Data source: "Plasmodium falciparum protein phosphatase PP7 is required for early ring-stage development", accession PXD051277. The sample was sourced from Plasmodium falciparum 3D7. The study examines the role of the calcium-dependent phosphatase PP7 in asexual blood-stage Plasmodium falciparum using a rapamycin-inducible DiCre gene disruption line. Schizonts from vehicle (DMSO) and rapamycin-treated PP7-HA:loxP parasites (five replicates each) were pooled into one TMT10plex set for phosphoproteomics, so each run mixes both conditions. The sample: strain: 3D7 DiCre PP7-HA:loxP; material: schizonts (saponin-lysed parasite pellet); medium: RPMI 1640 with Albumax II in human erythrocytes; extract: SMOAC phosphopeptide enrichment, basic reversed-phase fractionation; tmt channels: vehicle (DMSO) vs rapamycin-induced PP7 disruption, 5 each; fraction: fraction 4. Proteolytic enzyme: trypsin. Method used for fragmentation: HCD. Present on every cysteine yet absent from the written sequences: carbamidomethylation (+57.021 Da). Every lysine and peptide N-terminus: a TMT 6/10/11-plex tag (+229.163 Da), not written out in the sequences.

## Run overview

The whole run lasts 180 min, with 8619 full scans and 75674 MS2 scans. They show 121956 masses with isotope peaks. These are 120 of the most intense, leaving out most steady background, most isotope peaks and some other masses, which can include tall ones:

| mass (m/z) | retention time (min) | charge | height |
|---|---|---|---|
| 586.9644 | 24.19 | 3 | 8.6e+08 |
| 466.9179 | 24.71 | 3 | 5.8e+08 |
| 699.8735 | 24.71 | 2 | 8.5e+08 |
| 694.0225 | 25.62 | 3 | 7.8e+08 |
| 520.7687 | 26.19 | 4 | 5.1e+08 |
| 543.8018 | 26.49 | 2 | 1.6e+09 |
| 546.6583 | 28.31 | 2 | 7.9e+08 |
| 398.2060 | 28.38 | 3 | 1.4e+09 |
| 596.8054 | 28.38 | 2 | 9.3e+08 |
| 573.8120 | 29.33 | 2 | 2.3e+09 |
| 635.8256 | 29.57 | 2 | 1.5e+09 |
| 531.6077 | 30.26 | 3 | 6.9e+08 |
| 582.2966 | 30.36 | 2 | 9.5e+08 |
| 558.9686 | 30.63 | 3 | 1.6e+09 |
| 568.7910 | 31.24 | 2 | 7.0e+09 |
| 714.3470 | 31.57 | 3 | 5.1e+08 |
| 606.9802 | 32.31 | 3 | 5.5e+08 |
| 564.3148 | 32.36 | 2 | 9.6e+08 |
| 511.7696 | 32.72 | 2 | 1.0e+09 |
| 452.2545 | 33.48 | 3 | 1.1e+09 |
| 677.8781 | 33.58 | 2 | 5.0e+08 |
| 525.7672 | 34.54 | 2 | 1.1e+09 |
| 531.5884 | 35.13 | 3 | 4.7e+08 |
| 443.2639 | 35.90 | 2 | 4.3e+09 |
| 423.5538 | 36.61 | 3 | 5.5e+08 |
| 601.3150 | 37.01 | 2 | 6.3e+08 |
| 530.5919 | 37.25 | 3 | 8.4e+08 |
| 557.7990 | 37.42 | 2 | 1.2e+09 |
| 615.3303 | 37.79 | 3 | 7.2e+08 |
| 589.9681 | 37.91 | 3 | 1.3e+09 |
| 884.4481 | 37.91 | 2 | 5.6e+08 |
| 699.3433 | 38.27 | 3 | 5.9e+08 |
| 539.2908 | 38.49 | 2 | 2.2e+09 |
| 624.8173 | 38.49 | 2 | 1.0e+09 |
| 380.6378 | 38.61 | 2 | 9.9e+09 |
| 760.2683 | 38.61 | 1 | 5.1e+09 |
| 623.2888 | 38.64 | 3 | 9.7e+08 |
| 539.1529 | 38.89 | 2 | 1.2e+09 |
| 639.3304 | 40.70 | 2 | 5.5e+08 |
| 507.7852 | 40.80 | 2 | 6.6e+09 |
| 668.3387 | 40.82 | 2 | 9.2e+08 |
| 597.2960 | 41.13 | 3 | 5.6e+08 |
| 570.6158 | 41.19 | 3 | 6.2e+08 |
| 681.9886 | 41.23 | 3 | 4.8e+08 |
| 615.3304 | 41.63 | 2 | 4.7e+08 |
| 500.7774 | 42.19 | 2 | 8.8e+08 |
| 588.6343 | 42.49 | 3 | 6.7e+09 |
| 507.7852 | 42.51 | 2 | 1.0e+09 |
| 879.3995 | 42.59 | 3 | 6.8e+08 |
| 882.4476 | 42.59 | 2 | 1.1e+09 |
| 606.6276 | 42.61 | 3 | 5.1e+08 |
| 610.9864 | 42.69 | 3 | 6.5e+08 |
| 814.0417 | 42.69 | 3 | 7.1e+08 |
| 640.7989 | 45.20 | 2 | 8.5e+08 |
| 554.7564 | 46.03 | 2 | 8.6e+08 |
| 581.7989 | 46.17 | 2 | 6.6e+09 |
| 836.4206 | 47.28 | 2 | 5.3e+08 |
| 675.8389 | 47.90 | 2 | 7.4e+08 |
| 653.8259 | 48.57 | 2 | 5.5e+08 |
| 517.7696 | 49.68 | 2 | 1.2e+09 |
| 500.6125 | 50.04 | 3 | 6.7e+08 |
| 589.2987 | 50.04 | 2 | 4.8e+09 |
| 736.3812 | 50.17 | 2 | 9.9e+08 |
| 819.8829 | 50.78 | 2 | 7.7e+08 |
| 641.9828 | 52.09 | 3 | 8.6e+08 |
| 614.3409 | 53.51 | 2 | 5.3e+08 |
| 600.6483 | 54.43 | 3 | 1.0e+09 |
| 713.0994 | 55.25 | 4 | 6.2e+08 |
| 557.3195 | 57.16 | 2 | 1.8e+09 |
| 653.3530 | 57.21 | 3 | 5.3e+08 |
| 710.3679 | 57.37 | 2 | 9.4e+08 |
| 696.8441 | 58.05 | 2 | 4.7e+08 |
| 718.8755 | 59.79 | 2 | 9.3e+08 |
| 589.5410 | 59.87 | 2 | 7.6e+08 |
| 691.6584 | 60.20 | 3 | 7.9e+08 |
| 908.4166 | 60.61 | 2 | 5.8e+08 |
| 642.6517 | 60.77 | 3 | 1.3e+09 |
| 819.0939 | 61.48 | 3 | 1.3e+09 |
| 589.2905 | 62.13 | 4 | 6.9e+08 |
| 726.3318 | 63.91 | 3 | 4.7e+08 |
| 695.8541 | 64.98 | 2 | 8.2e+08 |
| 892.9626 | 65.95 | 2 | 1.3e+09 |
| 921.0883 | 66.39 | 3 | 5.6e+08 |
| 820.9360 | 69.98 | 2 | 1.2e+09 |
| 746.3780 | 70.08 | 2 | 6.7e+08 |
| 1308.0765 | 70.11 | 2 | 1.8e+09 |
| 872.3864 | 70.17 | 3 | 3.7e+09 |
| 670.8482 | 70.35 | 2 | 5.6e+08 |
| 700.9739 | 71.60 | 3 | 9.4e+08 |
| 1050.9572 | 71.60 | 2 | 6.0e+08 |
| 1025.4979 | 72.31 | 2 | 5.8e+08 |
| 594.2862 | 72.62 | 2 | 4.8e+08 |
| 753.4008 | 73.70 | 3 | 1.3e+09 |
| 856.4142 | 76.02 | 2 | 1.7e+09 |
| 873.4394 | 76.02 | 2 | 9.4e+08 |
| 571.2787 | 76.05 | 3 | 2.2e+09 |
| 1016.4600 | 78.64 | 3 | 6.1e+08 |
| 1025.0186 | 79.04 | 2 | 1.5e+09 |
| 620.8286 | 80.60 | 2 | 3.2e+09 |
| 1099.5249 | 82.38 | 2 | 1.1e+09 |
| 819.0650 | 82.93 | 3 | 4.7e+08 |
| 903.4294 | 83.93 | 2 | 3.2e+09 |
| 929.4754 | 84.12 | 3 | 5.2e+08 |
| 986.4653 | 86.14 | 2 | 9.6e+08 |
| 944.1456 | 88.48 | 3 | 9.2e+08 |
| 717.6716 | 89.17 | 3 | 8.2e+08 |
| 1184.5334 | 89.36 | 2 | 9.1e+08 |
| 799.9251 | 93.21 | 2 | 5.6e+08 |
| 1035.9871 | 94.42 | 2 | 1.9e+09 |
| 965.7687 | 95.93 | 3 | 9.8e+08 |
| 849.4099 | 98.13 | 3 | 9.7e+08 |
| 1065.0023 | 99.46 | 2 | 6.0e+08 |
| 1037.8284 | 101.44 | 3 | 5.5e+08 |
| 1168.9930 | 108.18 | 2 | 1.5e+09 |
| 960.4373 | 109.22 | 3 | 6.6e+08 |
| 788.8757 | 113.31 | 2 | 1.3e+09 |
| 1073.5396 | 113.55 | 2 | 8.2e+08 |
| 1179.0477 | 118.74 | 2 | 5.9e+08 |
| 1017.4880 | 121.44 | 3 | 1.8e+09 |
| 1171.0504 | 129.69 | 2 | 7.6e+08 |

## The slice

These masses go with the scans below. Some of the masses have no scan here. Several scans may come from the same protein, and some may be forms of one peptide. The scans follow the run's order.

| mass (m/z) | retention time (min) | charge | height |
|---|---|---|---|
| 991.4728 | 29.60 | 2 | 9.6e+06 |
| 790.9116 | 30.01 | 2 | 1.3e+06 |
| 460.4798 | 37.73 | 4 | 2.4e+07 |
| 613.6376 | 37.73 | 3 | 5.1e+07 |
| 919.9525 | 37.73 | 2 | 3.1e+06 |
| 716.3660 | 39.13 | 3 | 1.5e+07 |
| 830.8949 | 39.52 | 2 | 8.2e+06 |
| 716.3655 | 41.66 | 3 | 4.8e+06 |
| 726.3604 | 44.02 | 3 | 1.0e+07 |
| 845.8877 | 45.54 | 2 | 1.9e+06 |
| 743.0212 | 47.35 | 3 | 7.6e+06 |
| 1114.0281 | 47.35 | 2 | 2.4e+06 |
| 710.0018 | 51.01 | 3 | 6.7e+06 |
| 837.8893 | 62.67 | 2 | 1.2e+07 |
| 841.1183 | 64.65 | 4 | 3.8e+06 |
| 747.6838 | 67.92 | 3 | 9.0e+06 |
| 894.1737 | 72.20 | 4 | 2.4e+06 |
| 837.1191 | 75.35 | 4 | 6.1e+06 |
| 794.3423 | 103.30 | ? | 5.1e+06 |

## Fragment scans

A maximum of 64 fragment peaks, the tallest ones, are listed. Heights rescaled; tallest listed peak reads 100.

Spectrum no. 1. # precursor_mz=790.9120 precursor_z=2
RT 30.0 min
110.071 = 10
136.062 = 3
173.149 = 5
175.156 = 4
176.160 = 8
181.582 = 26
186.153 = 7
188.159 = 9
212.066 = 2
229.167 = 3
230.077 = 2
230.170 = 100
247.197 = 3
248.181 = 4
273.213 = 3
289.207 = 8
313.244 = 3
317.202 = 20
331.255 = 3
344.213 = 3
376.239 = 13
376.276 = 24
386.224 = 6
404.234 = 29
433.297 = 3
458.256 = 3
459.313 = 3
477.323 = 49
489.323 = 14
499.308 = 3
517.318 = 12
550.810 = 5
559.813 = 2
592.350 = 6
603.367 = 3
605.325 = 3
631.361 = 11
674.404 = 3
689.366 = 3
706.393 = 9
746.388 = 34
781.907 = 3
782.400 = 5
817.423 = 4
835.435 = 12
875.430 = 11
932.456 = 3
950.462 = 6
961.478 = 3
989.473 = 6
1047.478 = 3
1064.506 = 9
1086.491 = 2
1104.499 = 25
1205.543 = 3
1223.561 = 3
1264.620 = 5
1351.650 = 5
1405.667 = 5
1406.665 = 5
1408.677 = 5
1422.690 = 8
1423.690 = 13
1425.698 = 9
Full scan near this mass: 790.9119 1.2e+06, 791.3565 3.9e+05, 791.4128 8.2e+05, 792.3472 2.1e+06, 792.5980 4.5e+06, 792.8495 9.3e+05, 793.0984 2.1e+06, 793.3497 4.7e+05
Top hit: SSINDENDTK [secure, 99%]
Protein: Magnesium transporter (PF3D7_1304200.1, A0A143ZWJ6)
Labelled peaks: 230.077 = internal ND; 230.170 = cleaved tag; 289.207 = a(1); 317.202 = b(1); 376.239 = a(2); 376.276 = y(1); 386.224 = b(2)-H2O; 404.234 = b(2); 459.313 = y(2)-H2O; 477.323 = y(2); 489.323 = a(3); 499.308 = b(3)-H2O; 517.318 = b(3); 592.350 = y(3); 603.367 = a(4); 631.361 = b(4); 689.366 = y(4)-NH3; 706.393 = y(4); 746.388 = b(5); 781.907 = precursor-H2O++; 782.400 = precursor-NH3++; 817.423 = y(5)-H2O; 835.435 = y(5); 875.430 = b(6); 932.456 = y(6)-H2O; 950.462 = y(6); 961.478 = a(7); 989.473 = b(7); 1047.478 = y(7)-NH3; 1064.506 = y(7); 1086.491 = b(8)-H2O; 1104.499 = b(8); 1205.543 = b(9); 1264.620 = y(9)

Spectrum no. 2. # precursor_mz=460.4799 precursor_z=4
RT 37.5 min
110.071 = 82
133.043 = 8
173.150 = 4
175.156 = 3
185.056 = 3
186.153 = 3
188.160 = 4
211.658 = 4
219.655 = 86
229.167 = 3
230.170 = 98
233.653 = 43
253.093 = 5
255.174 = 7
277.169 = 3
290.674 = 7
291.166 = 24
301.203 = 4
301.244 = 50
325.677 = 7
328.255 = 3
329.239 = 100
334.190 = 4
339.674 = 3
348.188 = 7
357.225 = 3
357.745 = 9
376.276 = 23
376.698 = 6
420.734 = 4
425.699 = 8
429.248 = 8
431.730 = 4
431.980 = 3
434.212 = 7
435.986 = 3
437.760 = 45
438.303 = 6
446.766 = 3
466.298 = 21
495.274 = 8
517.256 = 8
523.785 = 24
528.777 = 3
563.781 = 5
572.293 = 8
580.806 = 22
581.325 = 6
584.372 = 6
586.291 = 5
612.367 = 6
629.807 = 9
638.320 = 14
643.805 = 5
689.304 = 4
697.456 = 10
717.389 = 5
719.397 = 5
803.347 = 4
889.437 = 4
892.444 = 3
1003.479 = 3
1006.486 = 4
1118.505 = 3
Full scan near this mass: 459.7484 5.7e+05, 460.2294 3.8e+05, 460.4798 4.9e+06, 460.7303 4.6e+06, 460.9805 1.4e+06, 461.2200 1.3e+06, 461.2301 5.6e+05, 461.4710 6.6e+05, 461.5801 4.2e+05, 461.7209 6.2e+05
Top hit: VHDNGDCLS(ph)RK [secure, 99%]
Protein: Magnesium transporter (PF3D7_1304200.1, A0A143ZWJ6)
Labelled peaks: 110.071 = immonium H; 133.043 = immonium C(cam); 230.170 = cleaved tag; 233.653 = b(2)++; 253.093 = internal HD; 291.166 = b(3)++; 301.203 = y(3)-H3PO4++; 301.244 = a(1); 329.239 = b(1); 339.674 = b(4)-NH3++; 348.188 = b(4)++; 357.745 = y(4)-H3PO4++; 376.276 = y(1); 376.698 = b(5)++; 425.699 = b(6)-NH3++; 434.212 = b(6)++; 435.986 = precursor-H3PO4++++; 437.760 = y(5)-H3PO4++; 438.303 = a(2); 466.298 = b(2); 495.274 = y(6)-H3PO4++; 523.785 = y(7)-H3PO4++; 580.806 = y(8)-H3PO4++; 581.325 = b(3); 638.320 = y(9)-H3PO4++

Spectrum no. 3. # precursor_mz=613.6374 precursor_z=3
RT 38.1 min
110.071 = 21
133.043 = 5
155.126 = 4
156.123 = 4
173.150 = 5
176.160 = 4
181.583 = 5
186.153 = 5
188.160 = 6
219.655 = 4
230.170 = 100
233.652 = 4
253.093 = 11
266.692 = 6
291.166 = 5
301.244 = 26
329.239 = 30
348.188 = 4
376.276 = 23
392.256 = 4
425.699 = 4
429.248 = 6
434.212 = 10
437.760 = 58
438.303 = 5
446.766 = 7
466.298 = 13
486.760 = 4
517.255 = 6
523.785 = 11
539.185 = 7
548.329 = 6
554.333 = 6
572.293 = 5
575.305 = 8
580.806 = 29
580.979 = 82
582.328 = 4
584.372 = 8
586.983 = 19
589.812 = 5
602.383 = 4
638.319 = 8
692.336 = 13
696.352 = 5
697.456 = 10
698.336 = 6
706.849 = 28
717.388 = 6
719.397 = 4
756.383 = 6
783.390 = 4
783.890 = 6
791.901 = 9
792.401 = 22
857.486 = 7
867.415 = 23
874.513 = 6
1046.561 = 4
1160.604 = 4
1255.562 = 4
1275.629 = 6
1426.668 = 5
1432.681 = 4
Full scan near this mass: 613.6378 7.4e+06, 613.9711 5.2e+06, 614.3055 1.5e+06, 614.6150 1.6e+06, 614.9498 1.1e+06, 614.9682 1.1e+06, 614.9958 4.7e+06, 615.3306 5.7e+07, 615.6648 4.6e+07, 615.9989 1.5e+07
Same neutral mass as scan 2, in a different charge state. The peaks in common include that scan's b(1), b(2), b(2)++, b(3)++, b(4)++, b(6)++ and y(1).
Top hit: VHDNGDCLS(ph)RK [secure, 99%]
Protein: Magnesium transporter (PF3D7_1304200.1, A0A143ZWJ6)
Labelled peaks: 110.071 = immonium H; 133.043 = immonium C(cam); 230.170 = cleaved tag; 233.652 = b(2)++; 253.093 = internal HD; 266.692 = y(2)++; 291.166 = b(3)++; 301.244 = a(1); 329.239 = b(1); 348.188 = b(4)++; 376.276 = y(1); 425.699 = b(6)-NH3++; 434.212 = b(6)++; 437.760 = y(5)-H3PO4++; 438.303 = a(2); 466.298 = b(2); 523.785 = y(7)-H3PO4++; 580.806 = y(8)-H3PO4++; 580.979 = precursor-H3PO4+++; 638.319 = y(9)-H3PO4++; 706.849 = y(10)-H3PO4++; 867.415 = b(6); 874.513 = y(5)-H3PO4; 1046.561 = y(7)-H3PO4; 1160.604 = y(8)-H3PO4; 1275.629 = y(9)-H3PO4

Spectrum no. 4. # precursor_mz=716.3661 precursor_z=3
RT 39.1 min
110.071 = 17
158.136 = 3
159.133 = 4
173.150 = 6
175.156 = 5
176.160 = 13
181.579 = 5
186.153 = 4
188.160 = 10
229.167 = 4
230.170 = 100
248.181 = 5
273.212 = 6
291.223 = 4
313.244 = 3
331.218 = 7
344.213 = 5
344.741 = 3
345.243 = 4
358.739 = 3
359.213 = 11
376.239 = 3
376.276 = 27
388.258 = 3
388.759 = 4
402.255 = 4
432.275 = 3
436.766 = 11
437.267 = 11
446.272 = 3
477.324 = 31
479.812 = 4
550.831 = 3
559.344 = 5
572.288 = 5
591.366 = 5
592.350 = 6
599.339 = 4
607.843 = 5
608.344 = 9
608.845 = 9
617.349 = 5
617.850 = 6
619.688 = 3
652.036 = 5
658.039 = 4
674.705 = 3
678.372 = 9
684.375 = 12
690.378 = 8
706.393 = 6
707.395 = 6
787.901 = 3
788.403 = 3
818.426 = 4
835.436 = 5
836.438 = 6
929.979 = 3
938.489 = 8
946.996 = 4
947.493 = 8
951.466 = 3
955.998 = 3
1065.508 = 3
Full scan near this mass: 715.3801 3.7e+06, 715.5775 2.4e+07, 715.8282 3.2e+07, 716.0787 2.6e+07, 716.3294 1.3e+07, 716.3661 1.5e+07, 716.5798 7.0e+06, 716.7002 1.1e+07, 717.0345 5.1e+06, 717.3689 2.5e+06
Against scan 1, this peptide measures about 566.27 Da heavier. The peaks in common include that scan's y(1), y(2), y(3), y(4) and y(5).
Top hit: EKSS(ph)INDENDTK [probable, 90%] or EKS(ph)SINDENDTK [outside chance, 10%]
Protein: Magnesium transporter (PF3D7_1304200.1, A0A143ZWJ6)
Labelled peaks, taking the likeliest candidate: 230.170 = cleaved tag; 331.218 = a(1); 358.739 = b(2)++; 359.213 = b(1); 376.276 = y(1); 402.255 = b(3)++; 436.766 = b(4)-H3PO4++; 437.267 = b(4)-H3PO4++ M+1; 477.324 = y(2); 592.350 = y(3); 607.843 = b(7)-H3PO4++; 706.393 = y(4); 835.436 = y(5)

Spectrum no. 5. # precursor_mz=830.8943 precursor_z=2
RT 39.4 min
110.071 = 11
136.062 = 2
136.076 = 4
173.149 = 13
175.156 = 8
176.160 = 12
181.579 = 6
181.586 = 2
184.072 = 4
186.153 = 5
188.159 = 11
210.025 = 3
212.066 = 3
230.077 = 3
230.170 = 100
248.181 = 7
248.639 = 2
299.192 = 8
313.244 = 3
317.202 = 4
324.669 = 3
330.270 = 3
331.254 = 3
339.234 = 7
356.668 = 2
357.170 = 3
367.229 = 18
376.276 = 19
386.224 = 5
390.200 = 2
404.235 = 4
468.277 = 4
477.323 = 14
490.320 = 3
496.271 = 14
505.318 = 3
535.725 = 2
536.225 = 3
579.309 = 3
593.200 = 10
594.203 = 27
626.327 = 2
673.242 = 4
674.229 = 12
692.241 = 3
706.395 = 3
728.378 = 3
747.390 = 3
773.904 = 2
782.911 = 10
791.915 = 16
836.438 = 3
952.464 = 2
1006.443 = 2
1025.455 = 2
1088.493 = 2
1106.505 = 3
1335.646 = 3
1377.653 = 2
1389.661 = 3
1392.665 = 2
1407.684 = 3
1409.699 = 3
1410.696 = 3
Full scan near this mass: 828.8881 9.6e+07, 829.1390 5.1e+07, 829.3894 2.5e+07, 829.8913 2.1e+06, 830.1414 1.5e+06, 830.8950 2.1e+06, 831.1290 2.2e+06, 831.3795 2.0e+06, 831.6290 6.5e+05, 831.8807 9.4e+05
Compared with scan 1, this peptide measures about 79.96 Da heavier. Shared peaks include scan 1's b(1), y(1), y(2) and y(4).
Top hit: SS(ph)INDENDTK [favoured, 70%] or S(ph)SINDENDTK [outside chance, 20%]
Protein: Magnesium transporter (PF3D7_1304200.1, A0A143ZWJ6)
Labelled peaks, taking the likeliest candidate: 230.170 = cleaved tag; 317.202 = b(1); 376.276 = y(1); 386.224 = b(2)-H3PO4; 477.323 = y(2); 706.395 = y(4); 728.378 = b(5)-H3PO4

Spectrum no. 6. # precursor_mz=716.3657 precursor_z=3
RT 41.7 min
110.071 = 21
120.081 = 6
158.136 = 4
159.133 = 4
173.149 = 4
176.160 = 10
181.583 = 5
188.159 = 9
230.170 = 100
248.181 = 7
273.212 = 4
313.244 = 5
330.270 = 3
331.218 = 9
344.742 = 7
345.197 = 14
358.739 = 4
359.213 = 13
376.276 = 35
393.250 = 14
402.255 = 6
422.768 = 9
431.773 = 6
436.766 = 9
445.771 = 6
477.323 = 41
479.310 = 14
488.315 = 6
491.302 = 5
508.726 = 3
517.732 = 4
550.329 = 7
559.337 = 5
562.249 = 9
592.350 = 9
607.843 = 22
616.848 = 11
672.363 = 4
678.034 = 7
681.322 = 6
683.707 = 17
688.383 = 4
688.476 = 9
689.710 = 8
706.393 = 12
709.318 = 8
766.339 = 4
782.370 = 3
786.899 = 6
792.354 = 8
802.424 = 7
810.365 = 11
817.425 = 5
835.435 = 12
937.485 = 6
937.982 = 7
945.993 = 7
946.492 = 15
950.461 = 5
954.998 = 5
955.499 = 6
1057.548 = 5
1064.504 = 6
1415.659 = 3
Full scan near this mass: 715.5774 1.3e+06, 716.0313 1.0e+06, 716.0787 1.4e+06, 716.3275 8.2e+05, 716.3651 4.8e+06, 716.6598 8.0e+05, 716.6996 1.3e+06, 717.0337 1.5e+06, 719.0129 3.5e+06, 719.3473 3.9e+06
Same precursor as scan 4, but 3 min later. A modification may sit on another residue here, which would move the fragments between the two sites. Shared peaks include scan 4's b(1), b(2)++, y(1), y(2), y(3), y(4) and y(5).
Top hit: EKS(ph)SINDENDTK [favoured, 65%] or EKSS(ph)INDENDTK [outside chance, 35%]
Protein: Magnesium transporter (PF3D7_1304200.1, A0A143ZWJ6)
Labelled peaks, taking the likeliest candidate: 230.170 = cleaved tag; 331.218 = a(1); 358.739 = b(2)++; 359.213 = b(1); 376.276 = y(1); 393.250 = b(3)-H3PO4++; 436.766 = b(4)-H3PO4++; 477.323 = y(2); 550.329 = b(6)-H3PO4++; 592.350 = y(3); 607.843 = b(7)-H3PO4++; 672.363 = b(8)-H3PO4++; 683.707 = precursor-H3PO4+++; 688.383 = y(4)-H2O; 688.476 = a(2); 706.393 = y(4); 786.899 = b(10)-H3PO4++; 817.425 = y(5)-H2O; 835.435 = y(5); 950.461 = y(6); 1064.504 = y(7)

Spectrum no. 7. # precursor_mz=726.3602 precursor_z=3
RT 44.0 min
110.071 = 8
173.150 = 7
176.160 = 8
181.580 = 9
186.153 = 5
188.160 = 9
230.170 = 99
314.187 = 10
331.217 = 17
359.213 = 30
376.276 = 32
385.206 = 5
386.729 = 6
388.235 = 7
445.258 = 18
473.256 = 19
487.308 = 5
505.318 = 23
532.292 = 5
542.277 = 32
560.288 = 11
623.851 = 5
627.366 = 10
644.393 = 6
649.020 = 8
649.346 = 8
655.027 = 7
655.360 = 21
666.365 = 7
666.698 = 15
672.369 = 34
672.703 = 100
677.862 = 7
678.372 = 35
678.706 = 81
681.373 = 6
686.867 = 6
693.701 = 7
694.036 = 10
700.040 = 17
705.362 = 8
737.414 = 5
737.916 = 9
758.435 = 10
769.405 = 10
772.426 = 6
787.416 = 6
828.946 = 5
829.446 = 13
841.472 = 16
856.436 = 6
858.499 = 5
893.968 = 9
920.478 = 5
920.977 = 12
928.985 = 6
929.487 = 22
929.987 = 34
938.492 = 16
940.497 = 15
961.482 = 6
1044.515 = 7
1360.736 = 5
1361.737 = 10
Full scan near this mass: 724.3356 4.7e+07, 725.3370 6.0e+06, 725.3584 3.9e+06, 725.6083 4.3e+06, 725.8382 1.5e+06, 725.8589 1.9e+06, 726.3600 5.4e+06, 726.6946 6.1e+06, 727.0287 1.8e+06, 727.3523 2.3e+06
Top hit: ENSINSST(ph)LM(ox)NREK [uncertain, 50%] or ENSINS(ph)STLM(ox)NREK [outside chance, 25%] or ENSINSS(ph)TLM(ox)NREK [outside chance, 20%]
Protein: Magnesium transporter (PF3D7_1304200.1, A0A143ZWJ6)
Labelled peaks, taking the likeliest candidate: 230.170 = cleaved tag; 331.217 = y(3)++; 359.213 = b(1); 376.276 = y(1); 388.235 = y(4)++; 445.258 = a(2); 473.256 = b(2); 487.308 = y(2)-H2O; 505.318 = y(2); 532.292 = a(3); 542.277 = b(3)-H2O; 560.288 = b(3); 644.393 = y(3)-NH3; 655.360 = b(4)-H2O; 693.701 = precursor-H3PO4+++; 694.036 = precursor-H3PO4+++ M+1; 758.435 = y(4)-NH3; 769.405 = b(5)-H2O; 787.416 = b(5); 856.436 = b(6)-H2O; 858.499 = y(5)-CH4SO; 961.482 = b(7); 1044.515 = b(8)-H3PO4

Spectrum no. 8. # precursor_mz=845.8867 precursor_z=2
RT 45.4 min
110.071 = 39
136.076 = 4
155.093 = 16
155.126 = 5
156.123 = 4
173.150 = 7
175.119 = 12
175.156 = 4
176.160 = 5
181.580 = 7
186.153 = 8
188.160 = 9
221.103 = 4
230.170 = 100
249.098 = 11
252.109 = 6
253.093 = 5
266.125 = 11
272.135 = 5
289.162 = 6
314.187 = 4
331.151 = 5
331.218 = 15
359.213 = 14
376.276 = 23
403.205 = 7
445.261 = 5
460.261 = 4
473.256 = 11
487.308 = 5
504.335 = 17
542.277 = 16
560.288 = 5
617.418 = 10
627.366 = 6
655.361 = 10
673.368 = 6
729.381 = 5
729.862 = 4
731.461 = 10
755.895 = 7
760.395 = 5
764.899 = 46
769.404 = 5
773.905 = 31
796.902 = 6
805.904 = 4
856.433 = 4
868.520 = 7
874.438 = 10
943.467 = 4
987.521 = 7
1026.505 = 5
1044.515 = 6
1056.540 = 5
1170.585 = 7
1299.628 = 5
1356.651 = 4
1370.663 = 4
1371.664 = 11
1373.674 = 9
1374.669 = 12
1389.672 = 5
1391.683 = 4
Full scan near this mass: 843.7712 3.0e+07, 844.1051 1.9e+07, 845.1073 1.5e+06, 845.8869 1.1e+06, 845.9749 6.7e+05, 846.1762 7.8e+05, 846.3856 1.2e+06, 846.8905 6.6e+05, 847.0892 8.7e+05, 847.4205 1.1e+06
Top hit: ENSINSS(ph)TLM(ox)NR [uncertain, 55%] or ENSINS(ph)STLM(ox)NR [outside chance, 25%] or ENSINSST(ph)LM(ox)NR [outside chance, 15%]
Protein: Magnesium transporter (PF3D7_1304200.1, A0A143ZWJ6)
Labelled peaks, taking the likeliest candidate: 175.119 = y(1); 230.170 = cleaved tag; 272.135 = y(2)-NH3; 289.162 = y(2); 331.218 = a(1); 359.213 = b(1); 445.261 = a(2); 473.256 = b(2); 542.277 = b(3)-H2O; 560.288 = b(3); 655.361 = b(4)-H2O; 673.368 = b(4); 769.404 = b(5)-H2O; 796.902 = precursor-H3PO4++; 856.433 = b(6)-H2O; 874.438 = b(6); 943.467 = b(7)-H3PO4; 1044.515 = b(8)-H3PO4

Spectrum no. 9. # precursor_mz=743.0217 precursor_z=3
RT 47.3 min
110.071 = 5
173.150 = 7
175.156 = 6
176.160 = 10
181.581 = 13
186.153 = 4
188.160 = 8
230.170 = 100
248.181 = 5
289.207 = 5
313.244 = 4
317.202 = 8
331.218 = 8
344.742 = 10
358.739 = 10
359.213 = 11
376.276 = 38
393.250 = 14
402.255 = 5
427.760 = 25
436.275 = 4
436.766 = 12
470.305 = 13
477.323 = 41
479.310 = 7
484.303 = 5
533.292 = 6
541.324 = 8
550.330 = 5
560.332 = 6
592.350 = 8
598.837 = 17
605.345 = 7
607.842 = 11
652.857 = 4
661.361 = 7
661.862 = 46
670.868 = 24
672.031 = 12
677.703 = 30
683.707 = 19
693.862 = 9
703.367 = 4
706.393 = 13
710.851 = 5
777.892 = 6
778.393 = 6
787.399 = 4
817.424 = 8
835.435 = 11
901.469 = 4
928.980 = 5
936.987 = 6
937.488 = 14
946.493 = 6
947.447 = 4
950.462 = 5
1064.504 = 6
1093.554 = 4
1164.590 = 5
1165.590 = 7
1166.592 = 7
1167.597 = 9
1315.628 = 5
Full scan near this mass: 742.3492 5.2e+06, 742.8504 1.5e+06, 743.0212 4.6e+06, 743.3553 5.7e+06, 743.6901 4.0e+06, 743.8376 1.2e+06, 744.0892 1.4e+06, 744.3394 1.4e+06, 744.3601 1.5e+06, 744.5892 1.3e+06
Relative to scan 4, the neutral mass is about 79.97 Da heavier. The peaks in common include that scan's b(1), b(2)++, y(1), y(2), y(3), y(4) and y(5).
Top hit: EKS(ph)S(ph)INDENDTK [secure, 99%]
Protein: Magnesium transporter (PF3D7_1304200.1, A0A143ZWJ6)
Labelled peaks: 230.170 = cleaved tag; 331.218 = a(1); 358.739 = b(2)++; 359.213 = b(1); 376.276 = y(1); 393.250 = b(3)-H3PO4++; 477.323 = y(2); 533.292 = b(5)-H3PO4++; 592.350 = y(3); 706.393 = y(4); 817.424 = y(5)-H2O; 835.435 = y(5); 950.462 = y(6); 1064.504 = y(7)

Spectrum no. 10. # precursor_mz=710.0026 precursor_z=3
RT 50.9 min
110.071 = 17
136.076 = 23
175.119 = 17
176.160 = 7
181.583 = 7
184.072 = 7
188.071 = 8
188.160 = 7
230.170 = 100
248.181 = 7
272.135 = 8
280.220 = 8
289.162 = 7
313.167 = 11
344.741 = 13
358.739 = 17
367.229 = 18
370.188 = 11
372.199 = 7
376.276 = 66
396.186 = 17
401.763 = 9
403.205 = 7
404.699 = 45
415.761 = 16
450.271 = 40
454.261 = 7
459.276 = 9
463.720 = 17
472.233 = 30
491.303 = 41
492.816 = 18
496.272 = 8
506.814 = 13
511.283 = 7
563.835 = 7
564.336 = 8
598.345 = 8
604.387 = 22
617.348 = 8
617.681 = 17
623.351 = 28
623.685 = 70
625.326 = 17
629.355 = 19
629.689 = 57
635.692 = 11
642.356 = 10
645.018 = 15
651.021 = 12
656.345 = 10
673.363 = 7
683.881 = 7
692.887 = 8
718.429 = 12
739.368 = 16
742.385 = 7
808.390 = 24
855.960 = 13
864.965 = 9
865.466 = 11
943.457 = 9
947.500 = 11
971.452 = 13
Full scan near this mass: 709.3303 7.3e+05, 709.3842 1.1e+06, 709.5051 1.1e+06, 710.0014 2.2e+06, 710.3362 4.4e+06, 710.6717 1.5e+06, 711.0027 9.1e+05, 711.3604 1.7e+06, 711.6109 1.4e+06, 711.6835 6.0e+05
Top hit: KENS(ph)INSS(ph)TLM(ox)NR [uncertain, 50%] or KENS(ph)INSST(ph)LM(ox)NR [outside chance, 20%] or KENS(ph)INS(ph)STLM(ox)NR [outside chance, 20%]
Protein: Magnesium transporter (PF3D7_1304200.1, A0A143ZWJ6)
Labelled peaks, taking the likeliest candidate: 175.119 = y(1); 230.170 = cleaved tag; 272.135 = y(2)-NH3; 289.162 = y(2); 358.739 = b(2)++; 372.199 = y(3)-CH4SO; 415.761 = b(3)++; 450.271 = b(4)-H3PO4++; 506.814 = b(5)-H3PO4++; 563.835 = b(6)-H3PO4++; 564.336 = b(6)-H3PO4++ M+1; 656.345 = b(7)++

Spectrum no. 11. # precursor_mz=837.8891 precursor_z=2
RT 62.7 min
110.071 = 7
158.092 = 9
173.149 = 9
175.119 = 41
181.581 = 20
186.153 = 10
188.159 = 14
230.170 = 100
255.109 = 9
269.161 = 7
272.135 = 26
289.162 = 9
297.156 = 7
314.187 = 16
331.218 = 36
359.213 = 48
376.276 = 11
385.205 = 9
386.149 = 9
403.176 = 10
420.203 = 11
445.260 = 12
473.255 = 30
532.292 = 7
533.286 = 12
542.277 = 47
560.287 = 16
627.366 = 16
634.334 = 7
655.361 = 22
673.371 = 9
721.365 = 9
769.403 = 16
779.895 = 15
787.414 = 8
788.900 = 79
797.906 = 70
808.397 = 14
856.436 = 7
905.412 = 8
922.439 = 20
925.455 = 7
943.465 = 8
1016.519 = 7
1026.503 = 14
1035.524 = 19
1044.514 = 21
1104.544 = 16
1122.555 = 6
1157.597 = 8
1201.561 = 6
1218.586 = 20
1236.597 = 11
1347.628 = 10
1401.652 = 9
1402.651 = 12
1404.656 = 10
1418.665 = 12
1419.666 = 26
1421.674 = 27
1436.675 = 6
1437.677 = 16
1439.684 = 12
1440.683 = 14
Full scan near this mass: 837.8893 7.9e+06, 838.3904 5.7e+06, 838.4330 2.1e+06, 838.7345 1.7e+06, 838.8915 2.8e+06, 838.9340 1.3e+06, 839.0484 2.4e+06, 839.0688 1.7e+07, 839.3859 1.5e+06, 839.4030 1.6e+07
Top hit: ENS(ph)INSSTLMNR [secure, 99%]
Protein: Magnesium transporter (PF3D7_1304200.1, A0A143ZWJ6)
Labelled peaks: 158.092 = y(1)-NH3; 175.119 = y(1); 230.170 = cleaved tag; 272.135 = y(2)-NH3; 289.162 = y(2); 331.218 = a(1); 359.213 = b(1); 403.176 = y(3)-NH3; 420.203 = y(3); 445.260 = a(2); 473.255 = b(2); 533.286 = y(4); 542.277 = b(3)-H3PO4; 634.334 = y(5); 655.361 = b(4)-H3PO4; 721.365 = y(6); 769.403 = b(5)-H3PO4; 788.900 = precursor-H3PO4++; 808.397 = y(7); 856.436 = b(6)-H3PO4; 905.412 = y(8)-NH3; 922.439 = y(8); 943.465 = b(7)-H3PO4; 1035.524 = y(9); 1044.514 = b(8)-H3PO4; 1104.544 = y(10)-H3PO4; 1157.597 = b(9)-H3PO4; 1218.586 = y(11)-H3PO4

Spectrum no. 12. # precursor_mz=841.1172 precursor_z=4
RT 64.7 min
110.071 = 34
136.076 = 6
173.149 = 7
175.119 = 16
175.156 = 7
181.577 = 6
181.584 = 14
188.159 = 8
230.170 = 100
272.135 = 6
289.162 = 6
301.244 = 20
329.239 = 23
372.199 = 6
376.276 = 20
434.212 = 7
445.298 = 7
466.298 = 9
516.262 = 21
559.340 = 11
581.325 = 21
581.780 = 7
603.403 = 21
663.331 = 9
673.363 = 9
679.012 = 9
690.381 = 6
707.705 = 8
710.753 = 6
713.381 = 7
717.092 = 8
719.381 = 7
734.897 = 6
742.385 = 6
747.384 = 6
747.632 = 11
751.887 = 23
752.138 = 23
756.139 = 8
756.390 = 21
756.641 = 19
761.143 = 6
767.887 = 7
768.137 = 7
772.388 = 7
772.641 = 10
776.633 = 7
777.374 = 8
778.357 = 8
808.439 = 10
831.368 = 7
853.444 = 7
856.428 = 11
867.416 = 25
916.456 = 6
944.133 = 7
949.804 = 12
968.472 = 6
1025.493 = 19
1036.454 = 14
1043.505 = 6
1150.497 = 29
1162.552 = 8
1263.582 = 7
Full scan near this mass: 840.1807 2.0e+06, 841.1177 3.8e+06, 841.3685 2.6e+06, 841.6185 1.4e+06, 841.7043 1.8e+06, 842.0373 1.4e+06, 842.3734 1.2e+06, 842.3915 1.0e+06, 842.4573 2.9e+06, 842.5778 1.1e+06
Top hit: VHDNGDCLSRKENS(ph)INS(ph)S(ph)TLM(ox)NR [outside chance, 15%] or VHDNGDCLS(ph)RKENSINS(ph)S(ph)TLM(ox)NR [outside chance, 10%] or VHDNGDCLS(ph)RKENS(ph)INSS(ph)TLM(ox)NR [outside chance, 10%] or VHDNGDCLS(ph)RKENS(ph)INS(ph)STLM(ox)NR [outside chance, 10%]
Protein: Magnesium transporter (PF3D7_1304200.1, A0A143ZWJ6), if the peptide is right
Labelled peaks, taking the likeliest candidate: 110.071 = immonium H; 175.119 = y(1); 230.170 = cleaved tag; 272.135 = y(2)-NH3; 289.162 = y(2); 301.244 = a(1); 329.239 = b(1); 372.199 = y(3)-CH4SO; 434.212 = b(6)++; 466.298 = b(2); 581.325 = b(3); 867.416 = b(6)

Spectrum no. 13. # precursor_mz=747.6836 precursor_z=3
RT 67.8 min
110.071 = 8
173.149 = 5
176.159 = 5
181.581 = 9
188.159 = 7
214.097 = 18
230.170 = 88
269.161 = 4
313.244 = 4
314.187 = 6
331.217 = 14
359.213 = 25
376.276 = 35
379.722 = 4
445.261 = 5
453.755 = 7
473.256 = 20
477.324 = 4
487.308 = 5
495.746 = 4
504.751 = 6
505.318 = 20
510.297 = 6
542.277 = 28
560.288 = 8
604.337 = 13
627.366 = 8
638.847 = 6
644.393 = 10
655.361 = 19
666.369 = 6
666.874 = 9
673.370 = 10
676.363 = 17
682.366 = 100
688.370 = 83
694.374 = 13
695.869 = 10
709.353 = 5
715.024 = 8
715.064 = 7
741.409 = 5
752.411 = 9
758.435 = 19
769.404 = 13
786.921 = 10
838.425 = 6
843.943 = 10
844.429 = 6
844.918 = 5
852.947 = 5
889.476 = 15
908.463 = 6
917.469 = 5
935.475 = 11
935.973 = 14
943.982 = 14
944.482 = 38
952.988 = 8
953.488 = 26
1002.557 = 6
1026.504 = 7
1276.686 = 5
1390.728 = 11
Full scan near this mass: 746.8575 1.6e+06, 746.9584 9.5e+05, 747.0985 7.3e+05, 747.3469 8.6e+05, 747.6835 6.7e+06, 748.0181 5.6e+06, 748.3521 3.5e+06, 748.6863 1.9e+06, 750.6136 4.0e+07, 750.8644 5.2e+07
Top hit: ENS(ph)INS(ph)STLMNREK [favoured, 80%] or ENS(ph)INSS(ph)TLMNREK [outside chance, 15%] or ENS(ph)INSST(ph)LMNREK [outside chance, 5%]
Protein: Magnesium transporter (PF3D7_1304200.1, A0A143ZWJ6)
Labelled peaks, taking the likeliest candidate: 230.170 = cleaved tag; 331.217 = y(3)++; 359.213 = b(1); 376.276 = y(1); 379.722 = y(4)-NH3++; 445.261 = a(2); 453.755 = y(5)++; 473.256 = b(2); 487.308 = y(2)-H2O; 505.318 = y(2); 510.297 = y(6)++; 542.277 = b(3)-H3PO4; 604.337 = y(8)++; 638.847 = y(9)-H3PO4++; 644.393 = y(3)-NH3; 655.361 = b(4)-H3PO4; 695.869 = y(10)-H3PO4++; 715.024 = precursor-H3PO4+++; 752.411 = y(11)-H3PO4++; 758.435 = y(4)-NH3; 769.404 = b(5)-H3PO4; 889.476 = y(5)-NH3; 1002.557 = y(6)-NH3; 1276.686 = y(9)-H3PO4; 1390.728 = y(10)-H3PO4

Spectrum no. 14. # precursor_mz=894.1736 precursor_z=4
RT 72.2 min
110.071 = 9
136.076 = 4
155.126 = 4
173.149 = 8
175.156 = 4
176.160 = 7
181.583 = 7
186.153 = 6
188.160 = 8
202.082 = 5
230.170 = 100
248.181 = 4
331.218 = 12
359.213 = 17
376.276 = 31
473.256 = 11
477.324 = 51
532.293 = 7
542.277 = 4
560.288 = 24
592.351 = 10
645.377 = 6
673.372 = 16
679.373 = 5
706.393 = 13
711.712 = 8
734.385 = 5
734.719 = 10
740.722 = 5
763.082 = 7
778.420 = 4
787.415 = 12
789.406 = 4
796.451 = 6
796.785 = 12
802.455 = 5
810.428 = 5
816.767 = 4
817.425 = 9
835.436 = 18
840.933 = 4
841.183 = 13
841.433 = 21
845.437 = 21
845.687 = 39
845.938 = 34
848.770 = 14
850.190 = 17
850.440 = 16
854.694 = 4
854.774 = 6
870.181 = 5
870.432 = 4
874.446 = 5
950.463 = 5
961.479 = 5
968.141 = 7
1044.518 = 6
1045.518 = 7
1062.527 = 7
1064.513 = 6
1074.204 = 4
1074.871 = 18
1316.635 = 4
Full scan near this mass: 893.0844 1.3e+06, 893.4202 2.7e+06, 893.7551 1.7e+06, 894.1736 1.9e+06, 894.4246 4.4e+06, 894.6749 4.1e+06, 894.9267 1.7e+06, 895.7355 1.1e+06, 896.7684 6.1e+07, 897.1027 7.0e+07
Against scan 9, the neutral mass is about 1346.62 Da heavier. Shared peaks include that scan's b(1), y(1), y(2), y(3), y(4), y(5), y(6) and y(7).
Top hit: ENSINSSTLMNREKS(ph)S(ph)INDENDTK [probable, 90%]
Protein: Magnesium transporter (PF3D7_1304200.1, A0A143ZWJ6)
Labelled peaks: 230.170 = cleaved tag; 331.218 = a(1); 359.213 = b(1); 376.276 = y(1); 473.256 = b(2); 477.324 = y(2); 532.293 = a(3); 542.277 = b(3)-H2O; 560.288 = b(3); 592.351 = y(3); 645.377 = a(4); 673.372 = b(4); 706.393 = y(4); 787.415 = b(5); 817.425 = y(5)-H2O; 835.436 = y(5); 874.446 = b(6); 950.463 = y(6); 961.479 = b(7); 1044.518 = b(8)-H2O; 1045.518 = b(8)-H2O M+1; 1062.527 = b(8); 1064.513 = y(7)

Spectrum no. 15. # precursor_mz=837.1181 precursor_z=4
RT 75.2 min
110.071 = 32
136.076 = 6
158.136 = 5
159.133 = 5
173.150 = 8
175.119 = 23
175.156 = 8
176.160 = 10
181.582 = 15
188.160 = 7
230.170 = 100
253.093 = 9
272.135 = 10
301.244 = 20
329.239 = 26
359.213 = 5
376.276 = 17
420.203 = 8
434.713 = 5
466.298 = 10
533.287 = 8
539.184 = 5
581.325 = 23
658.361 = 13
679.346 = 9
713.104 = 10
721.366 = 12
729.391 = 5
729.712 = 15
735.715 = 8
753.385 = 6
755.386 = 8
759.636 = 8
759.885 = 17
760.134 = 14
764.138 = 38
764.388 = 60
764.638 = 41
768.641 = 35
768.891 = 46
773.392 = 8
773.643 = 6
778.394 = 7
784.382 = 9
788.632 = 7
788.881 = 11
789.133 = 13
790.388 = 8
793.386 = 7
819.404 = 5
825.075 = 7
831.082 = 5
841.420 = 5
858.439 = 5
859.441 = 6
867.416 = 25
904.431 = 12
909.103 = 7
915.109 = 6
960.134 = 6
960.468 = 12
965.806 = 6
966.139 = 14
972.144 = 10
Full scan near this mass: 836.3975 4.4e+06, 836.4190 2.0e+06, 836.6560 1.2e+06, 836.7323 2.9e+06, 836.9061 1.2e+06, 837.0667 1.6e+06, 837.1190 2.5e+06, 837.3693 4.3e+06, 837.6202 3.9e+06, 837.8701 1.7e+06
Compared with scan 2, the neutral mass is about 1506.55 Da heavier. The peaks in common include scan 2's b(1), b(2) and b(3).
Top hit: VHDNGDCLS(ph)RKENS(ph)INS(ph)STLMNR [favoured, 75%]
Protein: Magnesium transporter (PF3D7_1304200.1, A0A143ZWJ6), if the peptide is right
Labelled peaks: 110.071 = immonium H; 175.119 = y(1); 230.170 = cleaved tag; 272.135 = y(2)-NH3; 301.244 = a(1); 329.239 = b(1); 420.203 = y(3); 466.298 = b(2); 533.287 = y(4); 581.325 = b(3); 721.366 = y(6); 790.388 = y(7)-H3PO4; 867.416 = b(6); 904.431 = y(8)-H3PO4

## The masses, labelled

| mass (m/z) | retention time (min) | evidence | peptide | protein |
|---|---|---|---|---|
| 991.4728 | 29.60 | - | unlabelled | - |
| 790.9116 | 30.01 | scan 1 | SSINDENDTK | Magnesium transporter (A0A143ZWJ6) |
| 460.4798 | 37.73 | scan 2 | VHDNGDCLS(ph)RK | Magnesium transporter (A0A143ZWJ6) |
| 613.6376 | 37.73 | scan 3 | VHDNGDCLS(ph)RK | Magnesium transporter (A0A143ZWJ6) |
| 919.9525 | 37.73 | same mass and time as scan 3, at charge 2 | VHDNGDCLS(ph)RK | Magnesium transporter (A0A143ZWJ6) |
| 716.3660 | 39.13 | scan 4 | EKSS(ph)INDENDTK (site uncertain) | Magnesium transporter (A0A143ZWJ6) |
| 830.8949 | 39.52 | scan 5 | SS(ph)INDENDTK (site uncertain) | Magnesium transporter (A0A143ZWJ6) |
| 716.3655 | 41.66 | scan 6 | EKS(ph)SINDENDTK (site uncertain) | Magnesium transporter (A0A143ZWJ6) |
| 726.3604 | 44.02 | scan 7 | ENSINSST(ph)LM(ox)NREK (site uncertain) | Magnesium transporter (A0A143ZWJ6) |
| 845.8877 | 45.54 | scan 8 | ENSINSS(ph)TLM(ox)NR (site uncertain) | Magnesium transporter (A0A143ZWJ6) |
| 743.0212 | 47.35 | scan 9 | EKS(ph)S(ph)INDENDTK | Magnesium transporter (A0A143ZWJ6) |
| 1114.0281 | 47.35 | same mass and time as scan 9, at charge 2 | EKS(ph)S(ph)INDENDTK | Magnesium transporter (A0A143ZWJ6) |
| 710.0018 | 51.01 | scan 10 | KENS(ph)INSS(ph)TLM(ox)NR (site uncertain) | Magnesium transporter (A0A143ZWJ6) |
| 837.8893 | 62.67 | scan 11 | ENS(ph)INSSTLMNR | Magnesium transporter (A0A143ZWJ6) |
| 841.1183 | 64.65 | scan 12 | VHDNGDCLSRKENS(ph)INS(ph)S(ph)TLM(ox)NR (only a guess) | Magnesium transporter (A0A143ZWJ6), if the peptide is right |
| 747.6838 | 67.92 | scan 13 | ENS(ph)INS(ph)STLMNREK (site uncertain) | Magnesium transporter (A0A143ZWJ6) |
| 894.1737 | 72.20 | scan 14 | ENSINSSTLMNREKS(ph)S(ph)INDENDTK | Magnesium transporter (A0A143ZWJ6) |
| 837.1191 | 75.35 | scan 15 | VHDNGDCLS(ph)RKENS(ph)INS(ph)STLMNR (uncertain) | Magnesium transporter (A0A143ZWJ6), if the peptide is right |
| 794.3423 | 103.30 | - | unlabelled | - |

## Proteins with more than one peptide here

- Scans 1, 2, 3, 4, 5, 6, 7, 8, 9, 10, 11, 13 and 14: 7 peptides of Magnesium transporter (PF3D7_1304200.1, A0A143ZWJ6). These scans cover residues 59-93 of its 468 residues. Scans 12 and 15 may belong here too.